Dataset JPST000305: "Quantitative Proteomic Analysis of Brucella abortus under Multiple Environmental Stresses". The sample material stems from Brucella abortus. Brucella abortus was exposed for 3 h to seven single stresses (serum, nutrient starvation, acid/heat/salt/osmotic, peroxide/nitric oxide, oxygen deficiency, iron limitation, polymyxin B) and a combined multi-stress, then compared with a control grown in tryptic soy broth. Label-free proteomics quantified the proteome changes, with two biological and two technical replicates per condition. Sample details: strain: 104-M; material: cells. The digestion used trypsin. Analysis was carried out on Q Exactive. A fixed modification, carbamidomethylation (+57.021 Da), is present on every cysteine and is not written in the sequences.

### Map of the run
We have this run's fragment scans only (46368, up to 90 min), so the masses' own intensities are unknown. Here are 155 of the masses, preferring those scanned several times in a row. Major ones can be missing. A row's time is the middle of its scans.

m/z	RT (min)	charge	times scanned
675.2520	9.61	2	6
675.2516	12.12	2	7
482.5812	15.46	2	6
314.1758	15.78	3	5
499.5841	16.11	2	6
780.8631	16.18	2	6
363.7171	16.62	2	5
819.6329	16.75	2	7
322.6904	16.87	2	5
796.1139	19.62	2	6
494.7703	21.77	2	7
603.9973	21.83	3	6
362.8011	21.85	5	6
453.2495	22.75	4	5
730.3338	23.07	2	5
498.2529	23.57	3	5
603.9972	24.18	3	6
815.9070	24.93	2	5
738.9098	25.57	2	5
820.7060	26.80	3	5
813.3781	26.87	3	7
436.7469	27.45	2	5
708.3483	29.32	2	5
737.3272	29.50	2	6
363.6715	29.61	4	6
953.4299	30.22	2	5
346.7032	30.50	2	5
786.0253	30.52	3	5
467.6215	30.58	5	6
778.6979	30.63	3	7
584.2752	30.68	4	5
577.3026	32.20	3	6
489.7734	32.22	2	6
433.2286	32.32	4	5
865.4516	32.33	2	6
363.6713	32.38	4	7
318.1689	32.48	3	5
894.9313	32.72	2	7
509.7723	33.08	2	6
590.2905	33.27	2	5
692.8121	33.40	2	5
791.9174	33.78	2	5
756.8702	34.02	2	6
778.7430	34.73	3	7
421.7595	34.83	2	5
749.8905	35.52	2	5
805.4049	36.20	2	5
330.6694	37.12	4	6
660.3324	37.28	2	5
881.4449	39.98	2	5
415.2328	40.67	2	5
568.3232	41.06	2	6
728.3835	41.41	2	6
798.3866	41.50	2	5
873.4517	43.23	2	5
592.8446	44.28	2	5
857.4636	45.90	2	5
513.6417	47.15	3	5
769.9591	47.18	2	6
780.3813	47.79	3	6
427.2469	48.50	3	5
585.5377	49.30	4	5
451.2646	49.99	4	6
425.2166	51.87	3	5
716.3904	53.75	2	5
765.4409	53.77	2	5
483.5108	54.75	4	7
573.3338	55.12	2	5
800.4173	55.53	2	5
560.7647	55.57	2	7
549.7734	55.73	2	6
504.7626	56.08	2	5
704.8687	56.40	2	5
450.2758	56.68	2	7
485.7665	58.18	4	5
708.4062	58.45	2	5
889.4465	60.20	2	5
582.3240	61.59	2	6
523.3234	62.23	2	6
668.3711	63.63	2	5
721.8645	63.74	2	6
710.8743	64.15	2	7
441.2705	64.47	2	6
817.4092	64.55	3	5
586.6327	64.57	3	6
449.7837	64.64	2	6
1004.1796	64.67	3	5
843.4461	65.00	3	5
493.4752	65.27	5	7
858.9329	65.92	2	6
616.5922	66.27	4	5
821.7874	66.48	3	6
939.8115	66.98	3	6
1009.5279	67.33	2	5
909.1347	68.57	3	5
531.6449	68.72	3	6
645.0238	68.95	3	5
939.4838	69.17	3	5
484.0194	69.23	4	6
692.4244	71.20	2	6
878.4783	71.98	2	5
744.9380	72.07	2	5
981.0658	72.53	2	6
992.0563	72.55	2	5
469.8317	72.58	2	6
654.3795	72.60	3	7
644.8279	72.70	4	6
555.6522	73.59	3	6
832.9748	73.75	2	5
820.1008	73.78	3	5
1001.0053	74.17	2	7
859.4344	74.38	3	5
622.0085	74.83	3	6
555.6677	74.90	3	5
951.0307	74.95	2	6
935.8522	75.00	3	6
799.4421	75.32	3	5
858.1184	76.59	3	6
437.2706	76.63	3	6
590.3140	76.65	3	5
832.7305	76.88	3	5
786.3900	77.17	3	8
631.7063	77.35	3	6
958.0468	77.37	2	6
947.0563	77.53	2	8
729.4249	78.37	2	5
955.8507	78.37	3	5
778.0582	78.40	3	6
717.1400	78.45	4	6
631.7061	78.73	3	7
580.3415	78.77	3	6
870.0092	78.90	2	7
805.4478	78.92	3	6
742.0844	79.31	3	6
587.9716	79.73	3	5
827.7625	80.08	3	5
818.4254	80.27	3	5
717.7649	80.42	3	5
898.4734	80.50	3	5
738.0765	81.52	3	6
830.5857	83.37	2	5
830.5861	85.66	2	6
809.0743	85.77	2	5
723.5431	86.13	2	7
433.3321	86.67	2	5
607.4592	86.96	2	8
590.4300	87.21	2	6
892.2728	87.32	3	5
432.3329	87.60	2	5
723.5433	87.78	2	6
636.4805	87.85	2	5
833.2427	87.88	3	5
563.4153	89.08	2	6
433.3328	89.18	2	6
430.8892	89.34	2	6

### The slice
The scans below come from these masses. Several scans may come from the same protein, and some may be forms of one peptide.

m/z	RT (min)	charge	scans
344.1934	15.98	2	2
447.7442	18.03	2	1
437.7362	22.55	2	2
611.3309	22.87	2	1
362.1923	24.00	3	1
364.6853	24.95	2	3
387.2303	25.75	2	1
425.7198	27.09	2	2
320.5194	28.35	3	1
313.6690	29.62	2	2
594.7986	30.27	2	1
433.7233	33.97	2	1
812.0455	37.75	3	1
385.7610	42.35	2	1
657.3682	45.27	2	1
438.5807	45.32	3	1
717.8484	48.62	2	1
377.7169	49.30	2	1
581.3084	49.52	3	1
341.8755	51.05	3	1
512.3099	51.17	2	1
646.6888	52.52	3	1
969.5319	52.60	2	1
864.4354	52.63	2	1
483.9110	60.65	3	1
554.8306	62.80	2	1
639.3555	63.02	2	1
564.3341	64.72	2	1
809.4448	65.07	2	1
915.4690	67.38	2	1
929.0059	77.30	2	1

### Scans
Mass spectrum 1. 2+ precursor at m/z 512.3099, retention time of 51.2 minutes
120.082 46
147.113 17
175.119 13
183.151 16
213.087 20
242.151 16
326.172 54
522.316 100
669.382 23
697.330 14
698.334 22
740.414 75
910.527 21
Sequences that fit:
#1 IGIAFPHIR | 99%
From: DNA mismatch repair protein MutL (mutL, Q579M7)
Annotation:
120.082 imm(F)
175.119 y1
242.151 GIA internal
522.316 y4
669.382 y5
740.414 y6
910.527 y8

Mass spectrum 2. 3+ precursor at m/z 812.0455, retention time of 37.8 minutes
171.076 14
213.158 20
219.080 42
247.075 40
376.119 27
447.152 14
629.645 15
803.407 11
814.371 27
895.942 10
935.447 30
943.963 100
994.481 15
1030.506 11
Sequences that fit:
#1 DMEATPGSGTCNHGRPTYIELK | 60%
From: DNA mismatch repair protein MutL (mutL, Q579M7), if the peptide is right
Annotation:
219.080 a2
247.075 b2
376.119 b3
447.152 b4
935.447 y17-17(2+)
943.963 y17(2+)
994.481 y18(2+)

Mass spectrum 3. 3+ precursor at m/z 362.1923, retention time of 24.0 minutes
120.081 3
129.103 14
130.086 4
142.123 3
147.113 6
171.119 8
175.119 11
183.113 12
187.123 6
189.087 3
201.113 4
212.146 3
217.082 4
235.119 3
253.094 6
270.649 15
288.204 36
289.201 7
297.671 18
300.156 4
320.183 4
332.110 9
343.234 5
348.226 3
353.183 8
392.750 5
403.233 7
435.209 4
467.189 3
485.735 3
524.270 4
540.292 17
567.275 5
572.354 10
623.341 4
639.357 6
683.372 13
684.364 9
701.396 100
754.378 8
Sequences that fit:
#1 LTDDVHDIR picked at isotope +1 | 90%
From: DNA mismatch repair protein MutL (mutL, Q579M7)
Annotation:
175.119 y1
270.649 y4(2+)
288.204 y2
320.183 y5(2+)
332.110 TDD internal
403.233 y3
435.209 y7(2+)
467.189 DDVH internal
485.735 y8(2+)
540.292 y4
639.357 y5
754.378 y6

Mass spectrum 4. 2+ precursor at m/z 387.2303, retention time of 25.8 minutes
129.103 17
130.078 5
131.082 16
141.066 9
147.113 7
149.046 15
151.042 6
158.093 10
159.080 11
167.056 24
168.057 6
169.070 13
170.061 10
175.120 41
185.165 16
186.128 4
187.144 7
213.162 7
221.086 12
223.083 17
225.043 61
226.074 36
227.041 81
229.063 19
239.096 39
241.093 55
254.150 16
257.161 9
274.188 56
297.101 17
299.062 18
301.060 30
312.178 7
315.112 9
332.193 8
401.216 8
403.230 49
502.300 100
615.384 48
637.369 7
Sequences that fit:
#1 GTIVEVR | 99%
From: DNA mismatch repair protein MutL (mutL, Q579M7)
Annotation:
131.082 a2
141.066 b2-18
158.093 y1-17
175.120 y1
254.150 b3-18
257.161 y2-17
274.188 y2
403.230 y3
502.300 y4
615.384 y5

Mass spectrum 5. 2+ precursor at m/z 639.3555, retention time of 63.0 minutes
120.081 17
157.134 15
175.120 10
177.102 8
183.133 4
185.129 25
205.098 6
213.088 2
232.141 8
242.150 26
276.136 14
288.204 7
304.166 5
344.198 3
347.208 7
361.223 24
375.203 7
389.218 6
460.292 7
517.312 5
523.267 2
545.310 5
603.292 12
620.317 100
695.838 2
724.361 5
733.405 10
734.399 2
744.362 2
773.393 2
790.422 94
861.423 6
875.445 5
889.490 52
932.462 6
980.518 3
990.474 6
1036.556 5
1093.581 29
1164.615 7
Sequences that fit:
#1 LAGFVGIPSFNR | 99%
From: DNA mismatch repair protein MutL (mutL, Q579M7)
Annotation:
120.081 imm(F)
157.134 a2
175.120 y1
177.102 GF-28 internal
185.129 b2
205.098 GF internal
242.150 b3
276.136 AGF internal
304.166 GFV internal
361.223 a4
375.203 AGFV internal
389.218 b4
517.312 a6
523.267 y4
545.310 b6
603.292 y5-17
620.317 y5
733.405 y6
773.393 y7-17
790.422 y7
889.490 y8
1036.556 y9
1093.581 y10
1164.615 y11

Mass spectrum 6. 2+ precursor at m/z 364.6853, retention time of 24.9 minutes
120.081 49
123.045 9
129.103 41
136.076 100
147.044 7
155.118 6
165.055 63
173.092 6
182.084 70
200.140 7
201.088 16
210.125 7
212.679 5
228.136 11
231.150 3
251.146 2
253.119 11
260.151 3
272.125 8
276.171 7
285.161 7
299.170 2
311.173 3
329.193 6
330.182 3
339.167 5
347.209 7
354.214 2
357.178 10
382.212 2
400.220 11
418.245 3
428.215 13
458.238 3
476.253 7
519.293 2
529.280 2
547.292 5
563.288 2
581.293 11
Sequences that fit: unknown

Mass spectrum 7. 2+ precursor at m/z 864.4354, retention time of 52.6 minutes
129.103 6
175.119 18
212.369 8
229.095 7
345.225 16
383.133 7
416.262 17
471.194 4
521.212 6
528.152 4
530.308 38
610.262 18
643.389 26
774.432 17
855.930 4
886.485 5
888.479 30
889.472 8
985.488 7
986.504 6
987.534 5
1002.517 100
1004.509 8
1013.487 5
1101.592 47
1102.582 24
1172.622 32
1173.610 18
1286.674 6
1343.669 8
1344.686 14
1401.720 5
Sequences that fit:
#1 VVNPGEFFGFAM[+15.9949]ALGR | 60%
From: NnrR, transcriptional regulator (nnrR, Q576Z8), if the peptide is right
Annotation:
175.119 y1
345.225 y3
416.262 y4
855.930 p-17(2+)
985.488 y9

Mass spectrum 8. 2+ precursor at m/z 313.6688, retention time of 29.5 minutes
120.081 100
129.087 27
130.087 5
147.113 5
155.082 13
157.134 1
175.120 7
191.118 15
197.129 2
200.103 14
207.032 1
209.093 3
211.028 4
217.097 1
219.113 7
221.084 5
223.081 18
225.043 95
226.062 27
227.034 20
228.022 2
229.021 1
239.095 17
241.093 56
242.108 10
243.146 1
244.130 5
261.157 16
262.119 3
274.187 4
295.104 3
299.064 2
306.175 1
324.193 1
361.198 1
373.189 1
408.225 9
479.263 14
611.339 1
Sequences that fit: unidentified

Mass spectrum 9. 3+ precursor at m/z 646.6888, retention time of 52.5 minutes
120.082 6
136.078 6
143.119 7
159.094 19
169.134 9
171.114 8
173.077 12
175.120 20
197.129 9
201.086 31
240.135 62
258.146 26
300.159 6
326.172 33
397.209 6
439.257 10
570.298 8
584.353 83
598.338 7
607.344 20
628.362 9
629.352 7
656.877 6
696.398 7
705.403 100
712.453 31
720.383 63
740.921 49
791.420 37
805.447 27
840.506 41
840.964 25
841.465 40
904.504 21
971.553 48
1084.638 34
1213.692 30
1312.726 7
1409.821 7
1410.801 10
Sequences that fit:
#1 ASVAEAPVELMQKPLGAAR | 99%
From: DNA mismatch repair protein MutL (mutL, Q579M7)
Annotation:
143.119 VA-28 internal
169.134 PV-28 internal
171.114 VA internal
175.120 y1
197.129 PV internal
201.086 AE internal
240.135 b3-18
258.146 b3
300.159 VAE internal
326.172 PVE internal
397.209 EAPV internal
439.257 PVEL internal
570.298 PVELM internal
584.353 y6
598.338 y11-18(2+)
607.344 y11(2+)
656.877 y12(2+)
696.398 y13-18(2+)
705.403 y13(2+)
712.453 y7
740.921 y14(2+)
805.447 y15(2+)
840.506 y8
840.964 y16(2+)
841.465 y16(2+) iso1
971.553 y9
1084.638 y10
1213.692 y11
1409.821 y13

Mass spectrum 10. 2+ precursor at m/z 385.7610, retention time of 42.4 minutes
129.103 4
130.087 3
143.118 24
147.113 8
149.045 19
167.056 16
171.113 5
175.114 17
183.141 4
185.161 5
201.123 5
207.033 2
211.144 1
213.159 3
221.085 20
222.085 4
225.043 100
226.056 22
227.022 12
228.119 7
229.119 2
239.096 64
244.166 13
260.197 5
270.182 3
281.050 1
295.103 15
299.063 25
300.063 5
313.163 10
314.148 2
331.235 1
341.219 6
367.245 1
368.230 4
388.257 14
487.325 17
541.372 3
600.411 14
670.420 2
Sequences that fit:
#1 GLIVGAIK | 99%
From: DNA mismatch repair protein MutL (mutL, Q579M7)
Annotation:
129.103 y1-18
130.087 y1-17
143.118 a2
147.113 y1
171.113 b2
244.166 y5(2+)
260.197 y2
270.182 IVG internal
331.235 y3
341.219 IVGA internal
388.257 y4
487.325 y5
600.411 y6

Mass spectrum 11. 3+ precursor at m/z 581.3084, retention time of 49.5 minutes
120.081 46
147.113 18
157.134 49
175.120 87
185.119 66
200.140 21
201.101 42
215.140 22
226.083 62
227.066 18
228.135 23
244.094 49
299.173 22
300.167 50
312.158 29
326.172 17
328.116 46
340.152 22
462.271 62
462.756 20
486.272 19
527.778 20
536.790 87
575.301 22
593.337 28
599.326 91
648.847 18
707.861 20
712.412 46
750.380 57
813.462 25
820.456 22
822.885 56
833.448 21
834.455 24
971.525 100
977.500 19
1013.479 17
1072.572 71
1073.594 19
Sequences that fit:
#1 QDIAELTGTTLHTVSR | 99%
From: NnrR, transcriptional regulator (nnrR, Q576Z8)
Annotation:
175.120 y1
215.140 LT internal
226.083 b2-18
227.066 b2-17
244.094 b2
300.167 y5(2+)
340.152 b3-17
462.271 y4
486.272 y9(2+)
527.778 y10-18(2+)
536.790 y10(2+)
575.301 p-18(3+)
593.337 y11(2+)
599.326 y5
648.847 y12-18(2+)
712.412 y6
813.462 y7
971.525 y9
1013.479 b10-17
1072.572 y10

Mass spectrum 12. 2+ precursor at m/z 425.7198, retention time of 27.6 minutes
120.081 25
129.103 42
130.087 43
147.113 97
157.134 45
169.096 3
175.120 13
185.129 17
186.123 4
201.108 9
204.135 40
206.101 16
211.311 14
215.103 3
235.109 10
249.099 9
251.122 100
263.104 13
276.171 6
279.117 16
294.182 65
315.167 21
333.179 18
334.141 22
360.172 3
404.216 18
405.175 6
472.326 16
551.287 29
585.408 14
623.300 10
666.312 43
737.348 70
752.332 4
Sequences that fit:
#1 IADFAEGK | 99%
From: Uncharacterized protein (BruAb2_0157, Q579T3)
Annotation:
120.081 imm(F)
129.103 y1-18
130.087 y1-17
147.113 y1
157.134 a2
185.129 b2
186.123 y2-18
204.135 y2
235.109 DF-28 internal
263.104 DF internal
315.167 y3-18
333.179 y3
334.141 ADF internal
360.172 y7-18(2+)
404.216 y4
551.287 y5
666.312 y6
737.348 y7

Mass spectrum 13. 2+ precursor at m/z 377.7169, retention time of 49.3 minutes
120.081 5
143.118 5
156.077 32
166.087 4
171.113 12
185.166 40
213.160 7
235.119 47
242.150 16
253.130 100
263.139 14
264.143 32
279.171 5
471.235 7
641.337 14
Relative to scan 1, this peptide measures about 269.19 Da lighter. Moved by the same mass: that scan's y4 to 253.130 (y2 here), y6 to 471.235 (y4 here), y8 to 641.337 (y6 here).
Sequences that fit:
#1 IGIAFPH | 99%
From: DNA mismatch repair protein MutL (mutL, Q579M7)
Annotation:
120.081 imm(F)
143.118 a2
156.077 y1
171.113 b2
235.119 y2-18
242.150 GIA internal
253.130 y2
471.235 y4
641.337 y6

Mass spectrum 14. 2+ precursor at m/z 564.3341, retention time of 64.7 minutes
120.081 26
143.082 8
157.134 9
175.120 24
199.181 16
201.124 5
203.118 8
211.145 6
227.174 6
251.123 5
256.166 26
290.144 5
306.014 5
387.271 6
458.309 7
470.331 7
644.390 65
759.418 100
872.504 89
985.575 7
Sequences that fit:
#1 AAIIDWALVR | 99%
From: NnrR, transcriptional regulator (nnrR, Q576Z8)
Annotation:
143.082 b2
175.120 y1
199.181 II-28 internal
227.174 II internal
256.166 b3
387.271 y3
458.309 y4
644.390 y5
759.418 y6
872.504 y7

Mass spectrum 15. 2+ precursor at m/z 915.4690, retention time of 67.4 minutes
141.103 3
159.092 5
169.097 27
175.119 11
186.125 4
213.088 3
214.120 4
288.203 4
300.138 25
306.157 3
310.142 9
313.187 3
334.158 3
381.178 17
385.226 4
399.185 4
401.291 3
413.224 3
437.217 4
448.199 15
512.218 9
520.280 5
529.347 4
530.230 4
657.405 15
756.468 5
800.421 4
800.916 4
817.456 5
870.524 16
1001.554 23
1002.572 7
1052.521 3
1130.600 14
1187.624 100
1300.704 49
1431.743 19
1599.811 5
Sequences that fit:
#1 ETPAMLGEMNVQQLIR | 99%
From: DNA mismatch repair protein MutL (mutL, Q579M7)
Annotation:
141.103 PA-28 internal
169.097 PA internal
175.119 y1
186.125 NV-28 internal
213.088 b2-18
214.120 NV internal
288.203 y2
300.138 PAM internal
310.142 b3-18
381.178 b4-18
399.185 b4
401.291 y3
413.224 PAML internal
512.218 b5-18
529.347 y4
530.230 b5
657.405 y5
756.468 y6
800.421 y14(2+)
800.916 y14(2+) iso1
870.524 y7
1001.554 y8
1130.600 y9
1187.624 y10
1300.704 y11
1431.743 y12

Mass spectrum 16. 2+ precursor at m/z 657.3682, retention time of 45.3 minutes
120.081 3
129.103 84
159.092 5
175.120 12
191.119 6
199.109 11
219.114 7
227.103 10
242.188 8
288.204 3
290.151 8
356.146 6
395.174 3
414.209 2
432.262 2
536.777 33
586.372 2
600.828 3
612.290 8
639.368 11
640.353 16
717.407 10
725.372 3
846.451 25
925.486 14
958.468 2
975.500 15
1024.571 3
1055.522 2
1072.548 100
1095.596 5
Sequences that fit:
#1 LKPEEMNALLR | 99%
From: DNA mismatch repair protein MutL (mutL, Q579M7)
Annotation:
175.120 y1
199.109 PE-28 internal
227.103 PE internal
242.188 b2
288.204 y2
356.146 PEE internal
536.777 y9(2+)
586.372 y5
600.828 y10(2+)
717.407 y6
846.451 y7
958.468 y8-17
975.500 y8
1055.522 y9-17
1072.548 y9

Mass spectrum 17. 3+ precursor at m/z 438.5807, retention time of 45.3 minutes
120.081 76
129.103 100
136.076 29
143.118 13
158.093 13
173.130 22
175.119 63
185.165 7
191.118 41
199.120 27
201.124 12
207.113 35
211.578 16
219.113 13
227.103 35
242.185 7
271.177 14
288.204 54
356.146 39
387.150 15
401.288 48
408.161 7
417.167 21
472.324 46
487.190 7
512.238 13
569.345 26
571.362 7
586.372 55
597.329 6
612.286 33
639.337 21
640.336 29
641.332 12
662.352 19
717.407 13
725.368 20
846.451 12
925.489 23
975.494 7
The same neutral mass as scan 16, in a different charge state and at about the same time. The peaks in common include that scan's b2, y1, y2, y5, y6, y7 and y8.
Sequences that fit:
#1 LKPEEMNALLR | 98%
From: DNA mismatch repair protein MutL (mutL, Q579M7)
Annotation:
158.093 y1-17
175.119 y1
242.185 b2
271.177 y2-17
288.204 y2
356.146 PEE internal
401.288 y3
472.324 y4
487.190 PEEM internal
569.345 y5-17
586.372 y5
597.329 b5
717.407 y6
846.451 y7
975.494 y8

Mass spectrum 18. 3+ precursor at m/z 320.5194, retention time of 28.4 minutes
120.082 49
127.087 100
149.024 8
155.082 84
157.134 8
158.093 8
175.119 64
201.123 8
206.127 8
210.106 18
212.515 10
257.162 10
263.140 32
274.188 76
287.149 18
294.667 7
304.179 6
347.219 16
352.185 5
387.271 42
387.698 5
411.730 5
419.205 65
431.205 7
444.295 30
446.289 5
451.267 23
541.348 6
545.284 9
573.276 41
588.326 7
Sequences that fit:
#1 FRDPGLVR | 99%
From: DNA mismatch repair protein MutL (mutL, Q579M7)
Annotation:
120.082 imm(F)
127.087 PG-28 internal
155.082 PG internal
158.093 y1-17
175.119 y1
210.106 b3(2+)
257.162 y2-17
274.188 y2
287.149 b2-17
304.179 b2
387.271 y3
419.205 b3
444.295 y4
541.348 y5
545.284 a5
573.276 b5

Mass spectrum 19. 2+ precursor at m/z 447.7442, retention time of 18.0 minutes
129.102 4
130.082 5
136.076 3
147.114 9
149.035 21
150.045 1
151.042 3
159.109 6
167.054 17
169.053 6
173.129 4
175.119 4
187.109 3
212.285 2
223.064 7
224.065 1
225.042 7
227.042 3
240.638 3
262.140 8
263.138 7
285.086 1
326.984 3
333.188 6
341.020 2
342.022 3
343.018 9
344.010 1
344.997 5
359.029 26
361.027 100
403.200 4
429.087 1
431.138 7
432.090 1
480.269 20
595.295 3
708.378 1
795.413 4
Sequences that fit:
#1 VSIDPHAR | 90%
From: Uncharacterized protein (BruAb2_0157, Q579T3)
Annotation:
175.119 y1
187.109 b2
240.638 y4(2+)
480.269 y4
595.295 y5
708.378 y6
795.413 y7

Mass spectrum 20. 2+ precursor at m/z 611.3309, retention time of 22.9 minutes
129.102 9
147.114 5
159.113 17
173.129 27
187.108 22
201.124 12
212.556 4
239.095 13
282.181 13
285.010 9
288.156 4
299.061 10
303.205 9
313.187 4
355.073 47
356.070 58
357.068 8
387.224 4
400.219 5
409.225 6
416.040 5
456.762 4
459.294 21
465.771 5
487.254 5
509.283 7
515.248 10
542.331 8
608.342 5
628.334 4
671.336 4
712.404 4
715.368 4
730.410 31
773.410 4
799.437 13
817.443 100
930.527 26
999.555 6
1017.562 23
Sequences that fit: no confident match

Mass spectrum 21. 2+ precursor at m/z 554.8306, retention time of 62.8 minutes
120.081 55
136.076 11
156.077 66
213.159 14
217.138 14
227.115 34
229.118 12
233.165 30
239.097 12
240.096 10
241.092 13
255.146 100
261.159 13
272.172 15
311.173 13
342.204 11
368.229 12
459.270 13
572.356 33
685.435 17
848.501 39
Sequences that fit:
#1 LFYLLVQGR | 99%
From: NnrR, transcriptional regulator (nnrR, Q576Z8)
Annotation:
120.081 imm(F)
136.076 imm(Y)
233.165 a2
261.159 b2
459.270 y4
572.356 y5
685.435 y6
848.501 y7

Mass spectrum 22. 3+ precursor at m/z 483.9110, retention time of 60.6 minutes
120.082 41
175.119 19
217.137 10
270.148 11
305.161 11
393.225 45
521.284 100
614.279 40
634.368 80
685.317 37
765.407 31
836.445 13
Sequences that fit:
#1 PATSGAEAMLQAFR | 99%
From: DNA mismatch repair protein MutL (mutL, Q579M7)
Annotation:
120.082 imm(F)
175.119 y1
270.148 b3
305.161 y2-17
393.225 y3
521.284 y4
614.279 b7
634.368 y5
685.317 b8
765.407 y6
836.445 y7

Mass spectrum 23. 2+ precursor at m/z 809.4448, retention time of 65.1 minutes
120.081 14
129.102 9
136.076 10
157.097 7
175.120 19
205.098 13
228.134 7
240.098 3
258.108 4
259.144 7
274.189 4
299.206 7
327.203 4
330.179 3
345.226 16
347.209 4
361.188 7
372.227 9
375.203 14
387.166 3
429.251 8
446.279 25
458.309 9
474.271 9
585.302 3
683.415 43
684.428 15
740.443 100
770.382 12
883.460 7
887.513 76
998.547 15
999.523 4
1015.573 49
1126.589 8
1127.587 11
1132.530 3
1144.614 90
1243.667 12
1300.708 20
Sequences that fit:
#1 FGLGVEQFGPGAIAVR | 99%
From: DNA mismatch repair protein MutL (mutL, Q579M7)
Annotation:
120.081 imm(F)
129.102 GV-28 internal
157.097 GV internal
175.120 y1
205.098 b2
228.134 GLG internal
240.098 EQ-18 internal
258.108 EQ internal
274.189 y2
327.203 GLGV internal
345.226 y3
347.209 a4
375.203 b4
446.279 a5
458.309 y4
474.271 b5
585.302 b6-18
683.415 y7
740.443 y8
887.513 y9
998.547 y10-17
1015.573 y10
1127.587 y11-17
1144.614 y11
1243.667 y12
1300.708 y13

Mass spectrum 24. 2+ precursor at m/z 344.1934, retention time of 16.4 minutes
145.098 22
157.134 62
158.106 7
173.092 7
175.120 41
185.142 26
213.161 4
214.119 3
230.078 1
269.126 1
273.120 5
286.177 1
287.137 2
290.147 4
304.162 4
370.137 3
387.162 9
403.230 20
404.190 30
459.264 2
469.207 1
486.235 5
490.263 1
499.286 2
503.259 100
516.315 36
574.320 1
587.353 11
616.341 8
Sequences that fit:
#1 AAAAIDR | 85%
From: Sugar ABC transporter, periplasmic sugar-binding protein (BruAb2_0877, Q577B9)
Annotation:
175.120 y1
214.119 b3
273.120 y2-17
290.147 y2
403.230 y3
616.341 y6

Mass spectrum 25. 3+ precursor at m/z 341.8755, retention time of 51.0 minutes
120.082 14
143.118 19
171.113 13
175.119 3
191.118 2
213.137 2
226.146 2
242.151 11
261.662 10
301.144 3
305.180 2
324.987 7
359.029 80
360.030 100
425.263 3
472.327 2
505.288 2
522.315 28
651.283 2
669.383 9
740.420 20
Same neutral mass as scan 1, at another charge and at about the same time. Recurring here: that scan's y1, y4, y5 and y6.
Sequences that fit:
#1 IGIAFPHIR | 99%
From: DNA mismatch repair protein MutL (mutL, Q579M7)
Annotation:
120.082 imm(F)
143.118 a2
171.113 b2
175.119 y1
213.137 y3(2+)
242.151 GIA internal
261.662 y4(2+)
425.263 y3
505.288 y4-17
522.315 y4
669.383 y5
740.420 y6

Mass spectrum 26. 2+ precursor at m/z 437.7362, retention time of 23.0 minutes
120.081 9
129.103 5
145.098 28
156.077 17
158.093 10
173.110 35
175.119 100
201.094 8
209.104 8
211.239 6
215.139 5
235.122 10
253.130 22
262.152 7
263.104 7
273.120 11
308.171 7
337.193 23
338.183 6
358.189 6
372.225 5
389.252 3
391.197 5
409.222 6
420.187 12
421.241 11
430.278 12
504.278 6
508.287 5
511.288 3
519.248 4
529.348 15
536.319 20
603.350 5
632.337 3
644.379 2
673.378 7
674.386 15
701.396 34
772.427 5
Sequences that fit:
#1 AEAVELSR | 99%
From: Sugar ABC transporter, periplasmic sugar-binding protein (BruAb2_0877, Q577B9)
Annotation:
158.093 y1-17
175.119 y1
262.152 y2
504.278 y4
603.350 y5
674.386 y6
Probably mixed in: VTHFLTR/2 at m/z 437.25, with b3 338.183, y3 389.252, y4 536.319, y5 673.378

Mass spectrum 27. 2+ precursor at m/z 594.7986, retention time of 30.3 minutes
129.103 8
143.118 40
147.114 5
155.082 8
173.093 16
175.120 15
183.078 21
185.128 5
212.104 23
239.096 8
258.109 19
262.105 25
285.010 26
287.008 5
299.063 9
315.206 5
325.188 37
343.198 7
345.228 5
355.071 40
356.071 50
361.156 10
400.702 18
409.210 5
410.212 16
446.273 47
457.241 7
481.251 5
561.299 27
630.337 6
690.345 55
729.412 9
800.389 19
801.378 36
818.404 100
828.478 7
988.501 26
Sequences that fit:
#1 EAGIQEDTGLR | 99%
From: NnrR, transcriptional regulator (nnrR, Q576Z8)
Annotation:
173.093 a2
175.120 y1
183.078 b2-18
258.109 b3
345.228 y3
400.702 y7-18(2+)
446.273 y4
457.241 y8-18(2+)
561.299 y5
690.345 y6
800.389 y7-18
801.378 y7-17
818.404 y7
988.501 y9

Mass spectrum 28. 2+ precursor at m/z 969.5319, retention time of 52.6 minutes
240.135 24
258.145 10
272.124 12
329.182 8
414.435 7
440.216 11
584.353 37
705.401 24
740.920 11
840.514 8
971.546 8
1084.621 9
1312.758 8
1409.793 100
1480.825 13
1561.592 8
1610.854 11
The same neutral mass as scan 9, in a different charge state and at about the same time. Recurring here: scan 9's b3, y6, y8, y9, y10, y13, y13(2+) and y14(2+).
Sequences that fit:
#1 ASVAEAPVELMQKPLGAAR | 99%
From: DNA mismatch repair protein MutL (mutL, Q579M7)
Annotation:
240.135 b3-18
258.145 b3
272.124 AEA internal
329.182 b4
440.216 b5-18
584.353 y6
705.401 y13(2+)
740.920 y14(2+)
840.514 y8
971.546 y9
1084.621 y10
1409.793 y13
1480.825 y14

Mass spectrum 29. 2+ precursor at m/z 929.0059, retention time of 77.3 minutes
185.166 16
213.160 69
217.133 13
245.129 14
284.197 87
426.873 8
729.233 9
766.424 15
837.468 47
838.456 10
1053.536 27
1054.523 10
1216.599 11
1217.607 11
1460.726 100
Sequences that fit:
#1 LVALPFYTDAPALFYR | 90%
From: Sugar ABC transporter, periplasmic sugar-binding protein (BruAb2_0877, Q577B9)
Annotation:
185.166 a2
213.160 b2
217.133 PF-28 internal
245.129 PF internal
284.197 b3
766.424 y6
837.468 y7
1053.536 y9
1216.599 y10
1217.607 y10 iso1
1460.726 y12

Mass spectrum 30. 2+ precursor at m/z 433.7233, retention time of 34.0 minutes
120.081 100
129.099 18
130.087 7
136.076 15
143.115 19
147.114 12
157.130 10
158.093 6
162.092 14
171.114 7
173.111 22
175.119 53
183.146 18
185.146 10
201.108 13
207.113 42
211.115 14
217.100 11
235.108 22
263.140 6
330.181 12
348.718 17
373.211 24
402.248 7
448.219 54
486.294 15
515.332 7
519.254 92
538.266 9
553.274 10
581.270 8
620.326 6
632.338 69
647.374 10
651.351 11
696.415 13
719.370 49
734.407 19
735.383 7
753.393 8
Sequences that fit:
#1 FSLAGTDR | 99%
From: DNA mismatch repair protein MutL (mutL, Q579M7)
Annotation:
120.081 imm(F)
158.093 y1-17
175.119 y1
207.113 a2
217.100 b2-18
235.108 b2
330.181 b3-18
448.219 y4
519.254 y5
632.338 y6
719.370 y7

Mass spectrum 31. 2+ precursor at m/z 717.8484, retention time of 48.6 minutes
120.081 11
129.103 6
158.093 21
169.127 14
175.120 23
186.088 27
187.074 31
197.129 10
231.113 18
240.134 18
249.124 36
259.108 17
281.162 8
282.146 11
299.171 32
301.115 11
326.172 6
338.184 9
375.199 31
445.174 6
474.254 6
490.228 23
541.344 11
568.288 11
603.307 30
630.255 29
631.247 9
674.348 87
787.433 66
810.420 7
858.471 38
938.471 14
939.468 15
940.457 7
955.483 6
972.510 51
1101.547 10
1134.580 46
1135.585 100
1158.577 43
Sequences that fit:
#1 EFGENALAIDAER | 99%
From: DNA mismatch repair protein MutL (mutL, Q579M7)
Annotation:
120.081 imm(F)
158.093 y1-17
175.120 y1
186.088 NA internal
249.124 a2
259.108 b2-18
299.171 NAL internal
301.115 GEN internal
375.199 y3
445.174 b4-18
490.228 y4
603.307 y5
630.255 b6-18
631.247 b6-17
674.348 y6
787.433 y7
858.471 y8
955.483 y9-17
972.510 y9
1101.547 y10
1158.577 y11

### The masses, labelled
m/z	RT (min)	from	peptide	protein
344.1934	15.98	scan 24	AAAAIDR	Sugar ABC transporter, periplasmic sugar-binding protein (Q577B9)
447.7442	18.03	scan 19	VSIDPHAR	Uncharacterized protein (Q579T3)
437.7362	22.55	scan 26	AEAVELSR	Sugar ABC transporter, periplasmic sugar-binding protein (Q577B9)
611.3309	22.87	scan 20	unlabelled	-
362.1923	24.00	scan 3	LTDDVHDIR picked at isotope +1	mutL
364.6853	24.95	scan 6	unlabelled	-
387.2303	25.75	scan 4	GTIVEVR	mutL
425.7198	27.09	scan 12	IADFAEGK	Uncharacterized protein (Q579T3)
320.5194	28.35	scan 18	FRDPGLVR	mutL
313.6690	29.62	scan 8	unlabelled	-
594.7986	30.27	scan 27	EAGIQEDTGLR	nnrR
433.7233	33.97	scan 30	FSLAGTDR	mutL
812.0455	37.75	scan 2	DMEATPGSGTCNHGRPTYIELK (uncertain)	mutL, if the peptide is right
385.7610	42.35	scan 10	GLIVGAIK	mutL
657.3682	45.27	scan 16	LKPEEMNALLR	mutL
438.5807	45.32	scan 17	LKPEEMNALLR	mutL
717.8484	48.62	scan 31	EFGENALAIDAER	mutL
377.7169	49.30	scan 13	IGIAFPH	mutL
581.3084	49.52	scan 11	QDIAELTGTTLHTVSR	nnrR
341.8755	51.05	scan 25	IGIAFPHIR	mutL
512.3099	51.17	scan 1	IGIAFPHIR	mutL
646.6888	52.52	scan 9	ASVAEAPVELMQKPLGAAR	mutL
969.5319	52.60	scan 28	ASVAEAPVELMQKPLGAAR	mutL
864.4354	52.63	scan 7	VVNPGEFFGFAM[+15.9949]ALGR (uncertain)	nnrR, if the peptide is right
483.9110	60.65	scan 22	PATSGAEAMLQAFR	mutL
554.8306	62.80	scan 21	LFYLLVQGR	nnrR
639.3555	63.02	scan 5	LAGFVGIPSFNR	mutL
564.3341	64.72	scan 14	AAIIDWALVR	nnrR
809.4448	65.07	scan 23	FGLGVEQFGPGAIAVR	mutL
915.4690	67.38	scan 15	ETPAMLGEMNVQQLIR	mutL
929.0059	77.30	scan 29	LVALPFYTDAPALFYR	Sugar ABC transporter, periplasmic sugar-binding protein (Q577B9)

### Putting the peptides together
- Scans 1, 3, 4, 5, 9, 10, 13, 15, 16, 17, 18, 22, 23, 25, 28, 30 and 31: 14 peptides of DNA mismatch repair protein MutL (mutL, Q579M7). These scans cover residues 80-88, 139-145, 175-191, 217-229, 234-245, 309-324, 334-347, 420-438, 511-542 and 580-590 of its 623 residues. Scan 2 may belong here too.
- Scans 11, 14, 21 and 27: 4 peptides of NnrR, transcriptional regulator (nnrR, Q576Z8). These scans cover residues 2-11, 51-59, 165-175 and 183-198 of its 232 residues. Scan 7 may belong here too.
- Scans 12 and 19: 2 peptides of Uncharacterized protein (BruAb2_0157, Q579T3). These scans cover residues 137-144 and 148-155 of its 164 residues.
- Scans 24, 26 and 29: 3 peptides of Sugar ABC transporter, periplasmic sugar-binding protein (BruAb2_0877, Q577B9). These scans cover residues 127-142, 222-228 and 332-339 of its 421 residues.